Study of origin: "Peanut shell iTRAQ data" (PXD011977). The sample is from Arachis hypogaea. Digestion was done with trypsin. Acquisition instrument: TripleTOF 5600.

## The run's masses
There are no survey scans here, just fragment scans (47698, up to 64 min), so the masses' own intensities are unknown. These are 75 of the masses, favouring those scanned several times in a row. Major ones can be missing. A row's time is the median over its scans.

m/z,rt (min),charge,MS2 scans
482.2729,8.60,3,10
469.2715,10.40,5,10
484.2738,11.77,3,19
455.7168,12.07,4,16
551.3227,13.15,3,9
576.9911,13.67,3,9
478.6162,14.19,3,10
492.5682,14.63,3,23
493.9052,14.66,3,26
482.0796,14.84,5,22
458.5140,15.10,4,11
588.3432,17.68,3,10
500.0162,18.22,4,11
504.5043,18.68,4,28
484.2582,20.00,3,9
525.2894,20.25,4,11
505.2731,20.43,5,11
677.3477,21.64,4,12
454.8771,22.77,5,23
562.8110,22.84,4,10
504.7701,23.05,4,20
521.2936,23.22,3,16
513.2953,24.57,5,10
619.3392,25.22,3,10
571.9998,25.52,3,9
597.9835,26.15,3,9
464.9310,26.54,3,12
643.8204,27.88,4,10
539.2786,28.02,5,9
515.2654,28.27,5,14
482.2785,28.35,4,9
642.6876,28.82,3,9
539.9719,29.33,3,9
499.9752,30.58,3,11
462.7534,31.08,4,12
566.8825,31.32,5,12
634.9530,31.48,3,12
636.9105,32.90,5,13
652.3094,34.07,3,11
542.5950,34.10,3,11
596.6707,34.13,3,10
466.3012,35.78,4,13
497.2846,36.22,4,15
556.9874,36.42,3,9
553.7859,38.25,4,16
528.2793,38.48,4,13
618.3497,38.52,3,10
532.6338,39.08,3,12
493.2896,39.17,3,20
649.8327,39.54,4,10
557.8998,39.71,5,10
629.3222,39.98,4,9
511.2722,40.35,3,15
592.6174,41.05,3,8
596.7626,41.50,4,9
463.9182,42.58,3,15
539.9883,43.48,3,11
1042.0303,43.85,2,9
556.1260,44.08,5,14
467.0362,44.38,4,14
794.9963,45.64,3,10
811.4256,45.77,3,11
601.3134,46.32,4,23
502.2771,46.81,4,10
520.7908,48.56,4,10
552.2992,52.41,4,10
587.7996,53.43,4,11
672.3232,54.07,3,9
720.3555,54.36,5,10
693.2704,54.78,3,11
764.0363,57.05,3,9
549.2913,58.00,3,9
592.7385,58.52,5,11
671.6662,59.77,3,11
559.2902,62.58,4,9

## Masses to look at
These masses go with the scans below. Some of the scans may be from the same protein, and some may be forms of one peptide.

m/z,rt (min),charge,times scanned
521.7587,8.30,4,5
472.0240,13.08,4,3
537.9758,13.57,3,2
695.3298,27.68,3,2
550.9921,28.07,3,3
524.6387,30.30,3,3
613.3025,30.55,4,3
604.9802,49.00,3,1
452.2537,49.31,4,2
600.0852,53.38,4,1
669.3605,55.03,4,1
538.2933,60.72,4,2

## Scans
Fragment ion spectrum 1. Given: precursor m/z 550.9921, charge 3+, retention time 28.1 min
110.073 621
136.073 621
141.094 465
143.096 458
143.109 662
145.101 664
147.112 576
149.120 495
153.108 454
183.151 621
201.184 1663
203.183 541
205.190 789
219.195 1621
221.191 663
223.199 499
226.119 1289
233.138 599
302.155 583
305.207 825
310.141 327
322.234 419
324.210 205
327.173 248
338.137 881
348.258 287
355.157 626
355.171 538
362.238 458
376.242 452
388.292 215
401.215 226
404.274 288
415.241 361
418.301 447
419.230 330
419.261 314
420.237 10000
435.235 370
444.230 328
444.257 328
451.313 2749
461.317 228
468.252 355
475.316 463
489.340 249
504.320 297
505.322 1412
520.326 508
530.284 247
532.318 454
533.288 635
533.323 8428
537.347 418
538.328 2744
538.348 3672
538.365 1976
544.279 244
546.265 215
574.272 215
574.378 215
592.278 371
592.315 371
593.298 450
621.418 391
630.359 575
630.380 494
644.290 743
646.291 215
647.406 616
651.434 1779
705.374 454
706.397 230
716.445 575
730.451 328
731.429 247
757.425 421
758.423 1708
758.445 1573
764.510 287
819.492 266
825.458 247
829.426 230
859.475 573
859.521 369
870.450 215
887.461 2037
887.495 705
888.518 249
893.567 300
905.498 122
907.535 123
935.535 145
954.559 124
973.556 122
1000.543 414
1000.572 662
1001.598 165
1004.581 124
Fragment ions: 451.313 = y1 +K(+304.21), 538.348 = y2 +S, 651.434 = y3 +L, 764.510 = y4 +L, 893.567 = y5 +E, 420.237 = b1 +(+304.21)-D, 533.323 = b2 +L, 630.380 = b3 +P, 758.445 = b4 +Q, 887.461 = b5 +E, 1000.572 = b6 +L, 520.326 = y2-H2O, 1004.581 = y6-NH3, 870.450 = b5-NH3, 505.322 = a2, 859.475 = a5, 226.119 = int(PQ), 355.157 = int(PQE), 305.207 = whole tag
Best candidate: (+304.21)-DLPQELLSK(+304.21) (firm, 99%)

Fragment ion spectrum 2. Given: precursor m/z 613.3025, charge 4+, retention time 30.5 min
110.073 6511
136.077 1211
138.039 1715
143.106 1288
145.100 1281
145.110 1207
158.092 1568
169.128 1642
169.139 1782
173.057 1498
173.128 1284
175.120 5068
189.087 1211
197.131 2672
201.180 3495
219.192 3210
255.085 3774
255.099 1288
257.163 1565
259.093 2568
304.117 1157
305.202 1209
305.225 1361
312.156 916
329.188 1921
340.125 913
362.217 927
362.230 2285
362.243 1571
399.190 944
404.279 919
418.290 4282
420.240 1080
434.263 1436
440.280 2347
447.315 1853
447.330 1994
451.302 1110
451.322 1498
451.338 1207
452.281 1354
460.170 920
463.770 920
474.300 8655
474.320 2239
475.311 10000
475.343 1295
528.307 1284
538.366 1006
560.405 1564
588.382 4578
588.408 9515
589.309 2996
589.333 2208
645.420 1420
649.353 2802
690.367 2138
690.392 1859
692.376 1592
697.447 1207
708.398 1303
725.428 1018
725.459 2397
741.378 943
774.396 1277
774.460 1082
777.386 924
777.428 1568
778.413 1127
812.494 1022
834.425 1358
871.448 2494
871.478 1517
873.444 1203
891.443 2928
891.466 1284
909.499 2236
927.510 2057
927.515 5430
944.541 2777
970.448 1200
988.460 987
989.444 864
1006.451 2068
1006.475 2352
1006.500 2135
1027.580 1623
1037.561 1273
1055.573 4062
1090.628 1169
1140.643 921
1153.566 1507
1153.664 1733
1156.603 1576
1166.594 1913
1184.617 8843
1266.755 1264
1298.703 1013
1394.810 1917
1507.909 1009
Fragment ions: 175.120 = y1 +R, 474.300 = y4 +SLV, 589.333 = y5 +D, 690.367 = y6 +T, 777.428 = y7 +S, 834.425 = y8 +G, 891.443 = y9 +G, 1006.475 = y10 +N(+0.98), 1153.566 = y11 +F, 988.460 = y18^2+, 362.230 = b1 +(+304.21)-G, 475.311 = b2 +L, 588.408 = b3 +L, 725.459 = b4 +H, 812.494 = b5 +S, 927.515 = b6 +D, 1055.573 = b7 +Q, 528.307 = b7^2+, 1184.617 = b8 +E, 649.353 = b9^2+ +L, 158.092 = y1-NH3, 257.163 = y2-NH3, 873.444 = y9-H2O, 989.444 = y10-NH3, 909.499 = b6-H2O, 1037.561 = b7-H2O, 1166.594 = b8-H2O, 447.330 = a2, 560.405 = a3, 1027.580 = a7, 173.057 = int(N(+0.98)G), 189.087 = int(ST), 304.117 = int(STD), 340.125 = int(HSD), 460.170 = int(SDQE), 110.073 = imm. H
Best candidate: (+304.21)-GLLHSDQELFN(+0.98)GGSTDSLVR (firm, 99%)

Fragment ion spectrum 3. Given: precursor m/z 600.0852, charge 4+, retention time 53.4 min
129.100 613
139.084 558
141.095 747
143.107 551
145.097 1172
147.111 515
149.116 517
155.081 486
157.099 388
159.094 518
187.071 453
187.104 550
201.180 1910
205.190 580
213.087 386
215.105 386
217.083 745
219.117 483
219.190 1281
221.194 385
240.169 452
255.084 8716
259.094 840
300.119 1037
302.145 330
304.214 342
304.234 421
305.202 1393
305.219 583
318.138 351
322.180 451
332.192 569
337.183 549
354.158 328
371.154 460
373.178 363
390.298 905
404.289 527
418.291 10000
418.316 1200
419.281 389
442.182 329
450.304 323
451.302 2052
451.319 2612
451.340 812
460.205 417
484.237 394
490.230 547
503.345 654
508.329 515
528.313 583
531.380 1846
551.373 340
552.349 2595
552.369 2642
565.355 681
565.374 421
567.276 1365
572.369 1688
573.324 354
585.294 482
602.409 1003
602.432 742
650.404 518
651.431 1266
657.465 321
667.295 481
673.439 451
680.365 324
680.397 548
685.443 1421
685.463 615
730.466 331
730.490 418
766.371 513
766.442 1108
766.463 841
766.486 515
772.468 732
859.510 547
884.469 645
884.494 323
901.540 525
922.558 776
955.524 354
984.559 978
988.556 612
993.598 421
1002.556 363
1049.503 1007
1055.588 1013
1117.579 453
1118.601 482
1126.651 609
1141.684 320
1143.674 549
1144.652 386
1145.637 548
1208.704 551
Fragment ions: 451.319 = y1 +K(+304.21), 552.369 = y2 +T, 651.431 = y3 +V, 766.463 = y4 +D, 922.558 = y6 +GV, 993.598 = y7 +A, 418.291 = b1 +(+304.21)-L, 572.369 = b3 +PG, 685.463 = b4 +I, 772.468 = b5 +S, 901.540 = b6 +E, 1002.556 = b7 +T, 1144.652 = b9 +AA, 984.559 = b7-H2O, 1055.588 = b8-H2O, 1126.651 = b9-H2O, 390.298 = a1, 657.465 = a4, 332.192 = int(AIF), 373.178 = int(ETAA), 484.237 = int(PGISE), 585.294 = int(PGISET), 305.219 = whole tag, 1145.637 = b9 iso1
Best candidate: (+304.21)-LPGISETAAIFAGVDVTK(+304.21) (firm, 99%)

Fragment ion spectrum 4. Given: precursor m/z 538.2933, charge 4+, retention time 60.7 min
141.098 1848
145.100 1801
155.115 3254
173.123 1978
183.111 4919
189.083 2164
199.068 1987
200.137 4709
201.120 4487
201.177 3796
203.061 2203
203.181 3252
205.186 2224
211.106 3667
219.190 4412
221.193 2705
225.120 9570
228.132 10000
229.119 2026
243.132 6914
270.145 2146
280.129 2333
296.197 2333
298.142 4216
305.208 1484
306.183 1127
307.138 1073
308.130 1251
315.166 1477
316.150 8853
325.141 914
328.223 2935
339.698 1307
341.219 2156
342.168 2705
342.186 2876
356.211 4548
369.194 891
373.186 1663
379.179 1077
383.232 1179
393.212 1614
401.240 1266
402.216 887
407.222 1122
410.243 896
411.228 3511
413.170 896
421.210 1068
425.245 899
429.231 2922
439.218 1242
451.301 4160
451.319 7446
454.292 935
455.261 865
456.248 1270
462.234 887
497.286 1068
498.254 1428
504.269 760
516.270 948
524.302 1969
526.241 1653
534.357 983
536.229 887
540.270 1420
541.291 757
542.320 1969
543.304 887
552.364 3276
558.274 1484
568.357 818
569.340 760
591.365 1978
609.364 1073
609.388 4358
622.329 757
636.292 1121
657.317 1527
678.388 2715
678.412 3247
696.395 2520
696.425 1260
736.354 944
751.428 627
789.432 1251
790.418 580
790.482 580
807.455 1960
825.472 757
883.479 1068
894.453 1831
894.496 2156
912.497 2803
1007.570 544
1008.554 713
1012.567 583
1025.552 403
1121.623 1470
Fragment ions: 451.319 = y1 +K(+304.21), 552.364 = y2 +T, 609.388 = y3 +G, 305.208 = y3^2+, 696.425 = y4 +S, 825.472 = y5 +E, 912.497 = y6 +S, 1025.552 = y7 +L, 243.132 = b2 +(+42.01)-SL, 356.211 = b3 +L, 558.274 = b5 +SD, 534.357 = y2-H2O, 591.365 = y3-H2O, 296.197 = y3-H2O^2+, 678.412 = y4-H2O, 339.698 = y4-H2O^2+, 807.455 = y5-H2O, 894.496 = y6-H2O, 1007.570 = y7-H2O, 1008.554 = y7-NH3, 504.269 = y7-H2O^2+, 1121.623 = y8-H2O, 225.120 = b2-H2O, 425.245 = b4-H2O, 540.270 = b5-H2O, 328.223 = a3, 298.142 = int(LSD-H2O), 315.166 = int(NLS), 316.150 = int(LSD), 341.219 = int(LIN), 429.231 = int(LLSD), 455.261 = int(INLN), 456.248 = int(DLIN)
Best candidate: (+42.01)-SLLSDLINLNLSESGTK(+304.21) (firm, 99%)

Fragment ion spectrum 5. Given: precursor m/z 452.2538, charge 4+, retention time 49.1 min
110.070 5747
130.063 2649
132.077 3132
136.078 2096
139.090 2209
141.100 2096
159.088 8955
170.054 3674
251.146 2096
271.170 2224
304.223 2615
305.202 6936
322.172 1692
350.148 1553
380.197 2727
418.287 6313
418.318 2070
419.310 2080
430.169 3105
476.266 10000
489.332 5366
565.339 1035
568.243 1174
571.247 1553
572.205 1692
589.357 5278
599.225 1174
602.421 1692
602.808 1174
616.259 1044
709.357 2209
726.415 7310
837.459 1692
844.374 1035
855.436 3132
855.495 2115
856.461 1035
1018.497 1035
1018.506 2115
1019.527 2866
Fragment ions: 476.266 = y4, 589.357 = y5 +L, 726.415 = y6 +H, 855.436 = y7 +E, 1018.506 = y8 +Y, 602.808 = y9^2+ +W, 418.287 = b1 +(+304.21)-L, 489.332 = b2 +A, 602.421 = b3 +L, 271.170 = y2-NH3, 709.357 = y6-NH3, 837.459 = y7-H2O, 251.146 = int(HL), 350.148 = int(WY), 380.197 = int(EHL), 430.169 = int(YEH), 616.259 = int(WYEH), 110.070 = imm. H, 136.078 = imm. Y
Best candidate: (+304.21)-LALWYEHLGMIR (firm, 99%)

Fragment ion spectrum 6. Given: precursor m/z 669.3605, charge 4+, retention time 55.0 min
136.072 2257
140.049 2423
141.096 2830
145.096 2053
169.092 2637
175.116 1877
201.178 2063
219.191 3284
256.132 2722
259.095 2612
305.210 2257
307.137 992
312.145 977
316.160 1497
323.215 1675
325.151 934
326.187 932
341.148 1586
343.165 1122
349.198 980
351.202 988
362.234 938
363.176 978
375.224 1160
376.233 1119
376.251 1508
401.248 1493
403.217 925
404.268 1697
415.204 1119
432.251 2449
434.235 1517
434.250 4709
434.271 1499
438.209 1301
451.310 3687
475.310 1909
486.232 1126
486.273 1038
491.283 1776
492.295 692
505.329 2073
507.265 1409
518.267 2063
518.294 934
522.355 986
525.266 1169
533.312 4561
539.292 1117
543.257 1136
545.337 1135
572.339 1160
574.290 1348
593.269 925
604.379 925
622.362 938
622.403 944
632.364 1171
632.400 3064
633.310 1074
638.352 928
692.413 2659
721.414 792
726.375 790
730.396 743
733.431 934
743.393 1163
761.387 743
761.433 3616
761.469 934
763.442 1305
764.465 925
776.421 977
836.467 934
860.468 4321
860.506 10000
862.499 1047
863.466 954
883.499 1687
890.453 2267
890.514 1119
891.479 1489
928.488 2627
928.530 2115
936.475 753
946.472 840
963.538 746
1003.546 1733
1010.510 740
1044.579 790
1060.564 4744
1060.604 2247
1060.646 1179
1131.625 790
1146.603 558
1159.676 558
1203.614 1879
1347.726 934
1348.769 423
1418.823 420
Fragment ions: 175.116 = y1 +R, 375.224 = y3 +IS, 432.251 = y4 +G, 545.337 = y5 +I, 692.413 = y6 +F, 763.442 = y7 +A, 860.506 = y8 +P, 1060.604 = y10 +SI, 1347.726 = y13 +SSL, 1418.823 = y14 +A, 836.467 = y17^2+ +GVP, 434.250 = b1 +(+304.21)-E, 533.312 = b2 +V, 632.400 = b3 +V, 761.433 = b4 +E, 890.453 = b5 +E, 1003.546 = b6 +I, 1060.564 = b7 +G, 1159.676 = b8 +V, 622.362 = y12-NH3^2+, 743.393 = b4-H2O, 505.329 = a2, 604.379 = a3, 733.431 = a4, 316.160 = int(PAF), 486.273 = int(PAFIG), 305.210 = whole tag
Best candidate: (+304.21)-EVVEEIGVPASSLSIPAFIGISR (firm, 99%)

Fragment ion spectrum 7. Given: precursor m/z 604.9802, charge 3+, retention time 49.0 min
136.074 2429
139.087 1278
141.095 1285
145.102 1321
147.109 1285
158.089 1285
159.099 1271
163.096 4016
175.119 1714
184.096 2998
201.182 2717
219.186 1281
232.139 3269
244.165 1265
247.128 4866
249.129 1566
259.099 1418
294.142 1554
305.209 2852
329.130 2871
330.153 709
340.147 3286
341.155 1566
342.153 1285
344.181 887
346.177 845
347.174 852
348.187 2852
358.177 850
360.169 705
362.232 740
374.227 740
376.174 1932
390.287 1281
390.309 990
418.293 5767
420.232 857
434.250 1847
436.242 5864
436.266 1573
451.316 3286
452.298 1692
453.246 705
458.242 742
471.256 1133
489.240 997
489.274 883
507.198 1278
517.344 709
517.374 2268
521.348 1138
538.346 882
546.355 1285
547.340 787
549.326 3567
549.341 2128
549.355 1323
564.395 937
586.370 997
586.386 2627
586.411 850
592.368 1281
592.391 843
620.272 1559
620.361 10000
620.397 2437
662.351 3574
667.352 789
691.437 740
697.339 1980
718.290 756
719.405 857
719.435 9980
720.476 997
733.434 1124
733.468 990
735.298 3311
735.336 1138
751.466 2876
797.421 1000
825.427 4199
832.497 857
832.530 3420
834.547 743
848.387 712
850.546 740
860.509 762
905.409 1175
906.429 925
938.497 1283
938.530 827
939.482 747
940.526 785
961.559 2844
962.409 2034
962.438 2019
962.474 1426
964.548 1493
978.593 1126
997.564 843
Fragment ions: 175.119 = y1 +R, 232.139 = y2 +G, 347.174 = y3 +D, 507.198 = y4 +C(+57.02), 620.272 = y5 +L, 735.298 = y6 +D, 848.387 = y7 +I, 905.409 = y8 +G, 962.438 = y9 +G, 418.293 = b1 +(+304.21)-I, 517.374 = b2 +V, 751.466 = b4 +SF, 850.546 = b5 +V, 964.548 = b7 +GG, 158.089 = y1-NH3, 718.290 = y6-NH3, 586.386 = b3-H2O, 733.468 = b4-H2O, 832.530 = b5-H2O, 390.309 = a1, 305.209 = whole tag
Best candidate: (+304.21)-IVSFVGGIDLC(+57.02)DGR via the M+1 peak (firm, 98%)

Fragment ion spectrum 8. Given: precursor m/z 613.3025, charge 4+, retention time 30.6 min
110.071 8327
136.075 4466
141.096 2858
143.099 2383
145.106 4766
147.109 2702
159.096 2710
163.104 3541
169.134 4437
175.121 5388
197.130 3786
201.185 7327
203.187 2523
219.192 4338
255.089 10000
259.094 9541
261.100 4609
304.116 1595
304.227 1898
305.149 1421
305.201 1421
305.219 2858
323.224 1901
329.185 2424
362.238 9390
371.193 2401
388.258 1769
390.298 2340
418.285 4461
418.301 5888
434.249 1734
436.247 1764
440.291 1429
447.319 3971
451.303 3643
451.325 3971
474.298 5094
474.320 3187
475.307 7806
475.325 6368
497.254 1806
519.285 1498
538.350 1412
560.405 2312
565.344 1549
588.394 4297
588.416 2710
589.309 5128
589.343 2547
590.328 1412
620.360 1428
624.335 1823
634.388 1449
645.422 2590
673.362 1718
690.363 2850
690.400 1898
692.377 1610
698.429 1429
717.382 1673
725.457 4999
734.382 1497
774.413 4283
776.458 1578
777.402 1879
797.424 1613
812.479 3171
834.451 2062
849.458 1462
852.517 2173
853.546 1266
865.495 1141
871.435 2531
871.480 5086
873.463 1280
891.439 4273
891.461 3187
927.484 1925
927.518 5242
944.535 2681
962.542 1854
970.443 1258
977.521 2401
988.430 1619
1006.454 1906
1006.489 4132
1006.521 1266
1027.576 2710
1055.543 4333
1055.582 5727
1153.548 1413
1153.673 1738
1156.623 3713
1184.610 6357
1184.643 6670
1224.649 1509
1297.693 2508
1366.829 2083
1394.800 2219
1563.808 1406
The same precursor as scan 2 and at about the same time. Shared peaks include scan 2's b8, y1, y4, y5, y6, y9, y10 and y11.
Fragment ions: 175.121 = y1 +R, 474.298 = y4 +SLV, 589.343 = y5 +D, 690.363 = y6 +T, 777.402 = y7 +S, 834.451 = y8 +G, 891.461 = y9 +G, 1006.489 = y10 +N(+0.98), 1153.548 = y11 +F, 362.238 = b1 +(+304.21)-G, 475.325 = b2 +L, 588.394 = b3 +L, 725.457 = b4 +H, 812.479 = b5 +S, 927.518 = b6 +D, 1055.582 = b7 +Q, 1184.610 = b8 +E, 1297.693 = b9 +L, 673.362 = y6-NH3, 873.463 = y9-H2O, 988.430 = y10-H2O, 519.285 = b7-H2O^2+, 447.319 = a2, 560.405 = a3, 1027.576 = a7, 1156.623 = a8, 304.116 = int(STD), 371.193 = int(QEL), 110.071 = imm. H
Best candidate: (+304.21)-GLLHSDQELFN(+0.98)GGSTDSLVR (firm, 98%)

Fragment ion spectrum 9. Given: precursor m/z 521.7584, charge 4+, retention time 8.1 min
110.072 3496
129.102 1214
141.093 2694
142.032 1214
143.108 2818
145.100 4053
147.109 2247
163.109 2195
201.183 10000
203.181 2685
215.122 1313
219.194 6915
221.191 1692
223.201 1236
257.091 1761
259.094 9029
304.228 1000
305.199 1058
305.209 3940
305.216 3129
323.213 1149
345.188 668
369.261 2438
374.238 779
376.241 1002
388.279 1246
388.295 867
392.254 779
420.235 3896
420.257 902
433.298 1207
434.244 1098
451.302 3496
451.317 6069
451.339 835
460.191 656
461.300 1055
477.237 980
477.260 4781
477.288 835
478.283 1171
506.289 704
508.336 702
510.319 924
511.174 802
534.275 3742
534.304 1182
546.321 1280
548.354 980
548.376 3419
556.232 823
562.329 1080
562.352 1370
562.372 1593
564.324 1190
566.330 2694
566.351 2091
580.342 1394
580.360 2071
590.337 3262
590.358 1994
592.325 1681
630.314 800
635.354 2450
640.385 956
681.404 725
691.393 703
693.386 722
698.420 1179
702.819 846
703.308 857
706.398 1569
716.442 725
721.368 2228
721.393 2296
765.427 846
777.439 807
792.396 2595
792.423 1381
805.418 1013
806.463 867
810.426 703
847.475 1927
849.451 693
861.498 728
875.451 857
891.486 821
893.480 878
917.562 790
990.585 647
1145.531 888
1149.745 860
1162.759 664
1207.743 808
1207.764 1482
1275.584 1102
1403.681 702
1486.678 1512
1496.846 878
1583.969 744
Fragment ions: 451.317 = y1 +K(+304.21), 580.360 = y2 +E, 681.404 = y3 +T, 810.426 = y4 +E, 420.235 = b1 +(+304.21)-D, 477.260 = b2 +G, 590.337 = b3 +L, 721.393 = b4 +M, 792.423 = b5 +A, 893.480 = b6 +T, 1145.531 = b8 +HD, 1403.681 = b10 +EE, 1275.584 = y8-NH3, 875.451 = b6-H2O, 1486.678 = b11-H2O, 392.254 = a1, 562.352 = a3, 693.386 = a4, 511.174 = int(HDEE), 110.072 = imm. H, 305.209 = whole tag
Best candidate: (+304.21)-DGLMATHDEETEK(+304.21) (firm, 99%)

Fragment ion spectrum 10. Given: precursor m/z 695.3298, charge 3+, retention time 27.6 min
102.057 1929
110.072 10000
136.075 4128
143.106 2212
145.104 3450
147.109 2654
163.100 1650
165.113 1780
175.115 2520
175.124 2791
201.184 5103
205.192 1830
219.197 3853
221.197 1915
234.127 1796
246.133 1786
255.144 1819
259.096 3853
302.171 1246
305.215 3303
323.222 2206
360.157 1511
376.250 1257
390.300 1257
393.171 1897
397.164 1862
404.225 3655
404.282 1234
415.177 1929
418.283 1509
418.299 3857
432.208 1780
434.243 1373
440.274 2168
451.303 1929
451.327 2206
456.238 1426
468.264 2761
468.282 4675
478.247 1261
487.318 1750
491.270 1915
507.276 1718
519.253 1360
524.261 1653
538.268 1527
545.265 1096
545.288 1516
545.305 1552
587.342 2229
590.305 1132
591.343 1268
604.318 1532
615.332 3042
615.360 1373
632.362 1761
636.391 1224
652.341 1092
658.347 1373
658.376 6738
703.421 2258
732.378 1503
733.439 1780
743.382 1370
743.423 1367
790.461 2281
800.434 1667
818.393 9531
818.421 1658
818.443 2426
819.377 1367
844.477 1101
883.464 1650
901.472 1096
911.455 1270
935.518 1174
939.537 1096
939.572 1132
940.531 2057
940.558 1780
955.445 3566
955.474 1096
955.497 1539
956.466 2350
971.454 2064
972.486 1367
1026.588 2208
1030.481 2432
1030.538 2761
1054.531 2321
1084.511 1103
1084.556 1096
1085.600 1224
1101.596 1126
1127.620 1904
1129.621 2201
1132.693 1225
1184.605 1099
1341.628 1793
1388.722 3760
Fragment ions: 175.115 = y1 +R, 432.208 = y3 +C(+57.02)P, 545.288 = y4 +L, 658.376 = y5 +I, 818.393 = y6 +C(+57.02), 955.474 = y7 +H, 478.247 = y7^2+, 1054.531 = y8 +V, 1341.628 = y11 +GTE, 468.282 = b1 +(+304.21)-Y, 615.332 = b2 +F, 743.423 = b3 +Q, 800.434 = b4 +G, 901.472 = b5 +T, 1030.538 = b6 +E, 1129.621 = b7 +V, 255.144 = y2-NH3, 415.177 = y3-NH3, 519.253 = y8-NH3^2+, 883.464 = b5-H2O, 818.421 = b11-NH3^2+, 440.274 = a1, 587.342 = a2, 1101.596 = a7, 397.164 = int(VHC(+57.02)), 102.057 = imm. E, 110.072 = imm. H, 136.075 = imm. Y, 305.215 = whole tag
Best candidate: (+304.21)-YFQGTEVHC(+57.02)ILC(+57.02)PR (firm, 99%)

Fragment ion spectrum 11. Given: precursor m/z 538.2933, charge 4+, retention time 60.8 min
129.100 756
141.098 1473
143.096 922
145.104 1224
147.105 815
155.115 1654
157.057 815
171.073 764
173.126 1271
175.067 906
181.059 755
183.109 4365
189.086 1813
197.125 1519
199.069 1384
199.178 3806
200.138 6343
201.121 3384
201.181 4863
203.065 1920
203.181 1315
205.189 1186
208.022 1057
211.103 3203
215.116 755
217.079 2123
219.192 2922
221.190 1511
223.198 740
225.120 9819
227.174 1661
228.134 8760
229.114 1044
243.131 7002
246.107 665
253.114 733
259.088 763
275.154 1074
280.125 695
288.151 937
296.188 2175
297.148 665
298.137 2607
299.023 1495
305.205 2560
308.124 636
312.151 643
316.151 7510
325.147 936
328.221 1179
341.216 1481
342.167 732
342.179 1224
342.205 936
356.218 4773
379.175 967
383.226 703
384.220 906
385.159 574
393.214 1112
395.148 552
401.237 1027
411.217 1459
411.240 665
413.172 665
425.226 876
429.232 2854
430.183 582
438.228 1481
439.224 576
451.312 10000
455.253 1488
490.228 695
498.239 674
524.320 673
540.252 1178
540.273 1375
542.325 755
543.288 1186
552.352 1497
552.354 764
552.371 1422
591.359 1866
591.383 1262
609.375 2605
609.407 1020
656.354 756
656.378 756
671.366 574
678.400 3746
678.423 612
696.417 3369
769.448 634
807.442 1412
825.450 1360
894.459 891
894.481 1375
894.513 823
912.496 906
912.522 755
The same precursor as scan 4 and at about the same time. Shared peaks include scan 4's b2, b3, y1, y2, y3, y3^2+, y4 and y6.
Fragment ions: 451.312 = y1 +K(+304.21), 552.371 = y2 +T, 609.375 = y3 +G, 305.205 = y3^2+, 696.417 = y4 +S, 825.450 = y5 +E, 912.496 = y6 +S, 243.131 = b2 +(+42.01)-SL, 356.218 = b3 +L, 671.366 = b6 +SDL, 591.383 = y3-H2O, 296.188 = y3-H2O^2+, 678.400 = y4-H2O, 807.442 = y5-H2O, 894.481 = y6-H2O, 225.120 = b2-H2O, 425.226 = b4-H2O, 540.273 = b5-H2O, 328.221 = a3, 246.107 = int(SGT), 298.137 = int(LSD-H2O), 316.151 = int(LSD), 341.216 = int(LIN), 342.179 = int(NLN), 342.205 = int(DLI), 429.232 = int(LLSD)
Best candidate: (+42.01)-SLLSDLINLNLSESGTK(+304.21) (firm, 99%)

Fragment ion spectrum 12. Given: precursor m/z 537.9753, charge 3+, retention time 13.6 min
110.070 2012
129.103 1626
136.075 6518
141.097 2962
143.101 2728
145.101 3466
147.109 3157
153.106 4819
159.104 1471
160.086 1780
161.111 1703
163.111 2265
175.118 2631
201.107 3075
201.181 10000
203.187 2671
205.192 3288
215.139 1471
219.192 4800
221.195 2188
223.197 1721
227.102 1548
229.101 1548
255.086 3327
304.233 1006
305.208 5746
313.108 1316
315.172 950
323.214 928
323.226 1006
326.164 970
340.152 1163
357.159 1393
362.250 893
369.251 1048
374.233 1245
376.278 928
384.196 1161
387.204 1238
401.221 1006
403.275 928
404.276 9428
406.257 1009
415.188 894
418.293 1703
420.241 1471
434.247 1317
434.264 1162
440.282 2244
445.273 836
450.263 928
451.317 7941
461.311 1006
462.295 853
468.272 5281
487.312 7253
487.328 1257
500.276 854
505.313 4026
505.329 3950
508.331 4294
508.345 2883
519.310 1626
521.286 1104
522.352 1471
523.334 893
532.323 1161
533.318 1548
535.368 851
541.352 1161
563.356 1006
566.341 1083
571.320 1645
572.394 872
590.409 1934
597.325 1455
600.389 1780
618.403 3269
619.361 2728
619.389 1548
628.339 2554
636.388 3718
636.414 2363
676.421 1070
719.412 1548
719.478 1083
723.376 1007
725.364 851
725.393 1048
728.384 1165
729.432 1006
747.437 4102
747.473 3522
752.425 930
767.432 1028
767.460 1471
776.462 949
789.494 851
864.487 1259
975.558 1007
Fragment ions: 451.317 = y1 +K(+304.21), 508.345 = y2 +G, 636.388 = y3 +Q, 767.432 = y4 +M, 864.487 = y5 +P, 404.276 = b1 +(+304.21)-V, 505.329 = b2 +T, 618.403 = b3 +I, 747.473 = b4 +E, 975.558 = b6 +PM, 619.361 = y3-NH3, 487.312 = b2-H2O, 600.389 = b3-H2O, 729.432 = b4-H2O, 376.278 = a1, 590.409 = a3, 357.159 = int(PMQ), 305.208 = whole tag
Best candidate: (+304.21)-VTIEPMQGK(+304.21) via the M+1 peak (firm, 99%)

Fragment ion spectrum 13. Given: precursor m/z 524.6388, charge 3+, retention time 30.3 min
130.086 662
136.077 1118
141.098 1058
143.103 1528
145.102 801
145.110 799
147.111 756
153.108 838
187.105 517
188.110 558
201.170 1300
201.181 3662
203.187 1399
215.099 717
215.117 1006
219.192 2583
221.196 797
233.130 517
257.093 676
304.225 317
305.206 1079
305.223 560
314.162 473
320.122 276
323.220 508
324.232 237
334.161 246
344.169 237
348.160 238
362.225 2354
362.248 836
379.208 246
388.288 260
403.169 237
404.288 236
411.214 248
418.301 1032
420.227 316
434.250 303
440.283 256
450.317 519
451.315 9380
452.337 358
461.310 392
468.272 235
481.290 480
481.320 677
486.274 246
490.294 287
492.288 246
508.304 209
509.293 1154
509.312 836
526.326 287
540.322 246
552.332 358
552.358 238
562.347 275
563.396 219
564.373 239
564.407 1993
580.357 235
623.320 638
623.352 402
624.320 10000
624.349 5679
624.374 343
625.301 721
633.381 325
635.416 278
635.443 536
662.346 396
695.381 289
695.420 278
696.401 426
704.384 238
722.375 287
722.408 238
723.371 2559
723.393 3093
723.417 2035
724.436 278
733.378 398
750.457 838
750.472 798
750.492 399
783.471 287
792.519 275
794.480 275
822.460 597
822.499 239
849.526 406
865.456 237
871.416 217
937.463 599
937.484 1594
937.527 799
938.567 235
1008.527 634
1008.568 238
Fragment ions: 451.315 = y1 +K(+304.21), 564.407 = y2 +I, 635.443 = y3 +A, 750.472 = y4 +D, 849.526 = y5 +V, 362.225 = b1 +(+304.21)-G, 509.312 = b2 +F, 624.320 = b3 +D, 723.393 = b4 +V, 822.460 = b5 +V, 937.484 = b6 +D, 1008.527 = b7 +A, 481.320 = a2, 305.206 = whole tag
Best candidate: (+304.21)-GFDVVDAIK(+304.21) (firm, 99%)

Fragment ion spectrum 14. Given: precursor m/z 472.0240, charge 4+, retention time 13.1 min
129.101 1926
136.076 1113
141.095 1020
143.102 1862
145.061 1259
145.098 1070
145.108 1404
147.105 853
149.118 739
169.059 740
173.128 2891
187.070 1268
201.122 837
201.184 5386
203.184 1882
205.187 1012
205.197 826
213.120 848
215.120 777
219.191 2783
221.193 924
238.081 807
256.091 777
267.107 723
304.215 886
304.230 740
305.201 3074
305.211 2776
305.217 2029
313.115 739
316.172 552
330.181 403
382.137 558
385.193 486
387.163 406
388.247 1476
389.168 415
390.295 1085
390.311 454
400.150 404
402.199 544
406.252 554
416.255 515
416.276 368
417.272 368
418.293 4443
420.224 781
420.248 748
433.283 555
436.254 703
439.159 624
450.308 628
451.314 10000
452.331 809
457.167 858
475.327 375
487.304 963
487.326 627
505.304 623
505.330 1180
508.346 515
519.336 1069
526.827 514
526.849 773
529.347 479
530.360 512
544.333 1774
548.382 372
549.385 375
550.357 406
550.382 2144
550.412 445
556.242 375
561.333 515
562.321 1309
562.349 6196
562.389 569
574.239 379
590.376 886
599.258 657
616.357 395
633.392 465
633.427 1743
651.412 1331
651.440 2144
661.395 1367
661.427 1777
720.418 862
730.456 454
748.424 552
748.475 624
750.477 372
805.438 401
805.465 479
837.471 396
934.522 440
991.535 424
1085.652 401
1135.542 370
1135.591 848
Fragment ions: 451.314 = y1 +K(+304.21), 550.382 = y2 +V, 651.440 = y3 +T, 750.477 = y4 +V, 418.293 = b1 +(+304.21)-I, 505.330 = b2 +S, 562.349 = b3 +G, 661.427 = b4 +V, 748.475 = b5 +S, 805.465 = b6 +G, 934.522 = b7 +E, 991.535 = b8 +G, 1135.591 = b10 +SG, 633.427 = y3-H2O, 487.326 = b2-H2O, 544.333 = b3-H2O, 730.456 = b5-H2O, 390.295 = a1, 305.211 = whole tag
Best candidate: (+304.21)-ISGVSGEGSGVTVK(+304.21) (firm, 99%)

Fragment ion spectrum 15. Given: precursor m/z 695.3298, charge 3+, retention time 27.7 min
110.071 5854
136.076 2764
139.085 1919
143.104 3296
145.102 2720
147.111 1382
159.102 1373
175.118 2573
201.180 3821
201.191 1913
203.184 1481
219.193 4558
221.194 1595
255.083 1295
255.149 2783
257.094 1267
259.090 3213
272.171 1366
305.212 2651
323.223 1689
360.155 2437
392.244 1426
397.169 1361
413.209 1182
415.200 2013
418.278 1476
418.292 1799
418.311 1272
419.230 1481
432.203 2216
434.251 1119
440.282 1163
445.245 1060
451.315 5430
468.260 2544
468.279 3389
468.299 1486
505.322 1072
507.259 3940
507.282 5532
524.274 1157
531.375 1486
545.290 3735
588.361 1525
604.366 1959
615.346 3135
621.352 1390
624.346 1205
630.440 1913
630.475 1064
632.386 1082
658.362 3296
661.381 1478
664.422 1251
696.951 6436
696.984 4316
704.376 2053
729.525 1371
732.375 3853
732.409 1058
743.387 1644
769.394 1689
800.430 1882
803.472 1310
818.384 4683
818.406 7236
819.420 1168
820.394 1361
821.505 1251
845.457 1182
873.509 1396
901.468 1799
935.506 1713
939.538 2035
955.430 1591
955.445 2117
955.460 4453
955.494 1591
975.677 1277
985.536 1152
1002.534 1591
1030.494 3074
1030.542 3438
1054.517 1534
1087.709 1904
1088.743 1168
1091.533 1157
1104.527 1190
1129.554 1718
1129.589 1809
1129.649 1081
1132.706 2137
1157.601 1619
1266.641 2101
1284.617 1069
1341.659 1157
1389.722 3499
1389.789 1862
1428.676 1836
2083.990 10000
The same precursor as scan 10 and at about the same time. Shared peaks include scan 10's b5, y1, y3, y4, y5, y6, y7 and y8.
Fragment ions: 175.118 = y1 +R, 272.171 = y2 +P, 432.203 = y3 +C(+57.02), 545.290 = y4 +L, 658.362 = y5 +I, 818.406 = y6 +C(+57.02), 955.460 = y7 +H, 1054.517 = y8 +V, 1284.617 = y10 +TE, 1341.659 = y11 +G, 468.279 = b1 +(+304.21)-Y, 615.346 = b2 +F, 743.387 = b3 +Q, 800.430 = b4 +G, 901.468 = b5 +T, 1030.494 = b6 +E, 1129.589 = b7 +V, 1266.641 = b8 +H, 255.149 = y2-NH3, 440.282 = a1, 397.169 = int(VHC(+57.02)), 110.071 = imm. H, 136.076 = imm. Y, 305.212 = whole tag, 819.420 = y6 iso1
Best candidate: (+304.21)-YFQGTEVHC(+57.02)ILC(+57.02)PR (firm, 99%)

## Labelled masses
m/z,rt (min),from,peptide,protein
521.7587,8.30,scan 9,(+304.21)-DGLMATHDEETEK(+304.21),plda2
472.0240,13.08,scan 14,(+304.21)-ISGVSGEGSGVTVK(+304.21),OCEL domain-containing protein (A0A445BPG3)
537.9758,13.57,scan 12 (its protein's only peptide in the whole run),(+304.21)-VTIEPMQGK(+304.21) via the M+1 peak,Vacuolar protein sorting-associated proteinB (A0A6B9V6L0) (rests on one peptide)
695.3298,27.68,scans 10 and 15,(+304.21)-YFQGTEVHC(+57.02)ILC(+57.02)PR,plda2
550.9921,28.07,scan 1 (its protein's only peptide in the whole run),(+304.21)-DLPQELLSK(+304.21),allene-oxide cyclase (A0A444X9B6) (rests on one peptide)
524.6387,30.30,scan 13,(+304.21)-GFDVVDAIK(+304.21),Peroxidase (A0A444YBL7)
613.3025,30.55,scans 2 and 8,(+304.21)-GLLHSDQELFN(+0.98)GGSTDSLVR,Peroxidase (A0A444YBL7)
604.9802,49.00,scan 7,(+304.21)-IVSFVGGIDLC(+57.02)DGR via the M+1 peak,plda2
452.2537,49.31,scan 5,(+304.21)-LALWYEHLGMIR,plda2
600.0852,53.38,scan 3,(+304.21)-LPGISETAAIFAGVDVTK(+304.21),"Succinate dehydrogenase [ubiquinone] flavoprotein subunit, mitochondrial (A0A444WS55)"
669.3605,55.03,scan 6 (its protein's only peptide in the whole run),(+304.21)-EVVEEIGVPASSLSIPAFIGISR,Nudix hydrolase domain-containing protein (A0A445AA37) (rests on one peptide)
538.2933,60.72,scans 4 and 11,(+42.01)-SLLSDLINLNLSESGTK(+304.21),Glutamine synthetase (A0A445D1F4)

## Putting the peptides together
- Scans 2, 8 and 13: 2 peptides of Peroxidase (Ahy_B07g087267, A0A444YBL7). These scans cover residues 100-108 and 262-281 of its 322 residues.
- Scans 5, 7, 9, 10 and 15: 4 peptides of Phospholipase D (plda2, Q2HWT8). These scans cover residues 283-309, 350-363 and 714-725 of its 807 residues.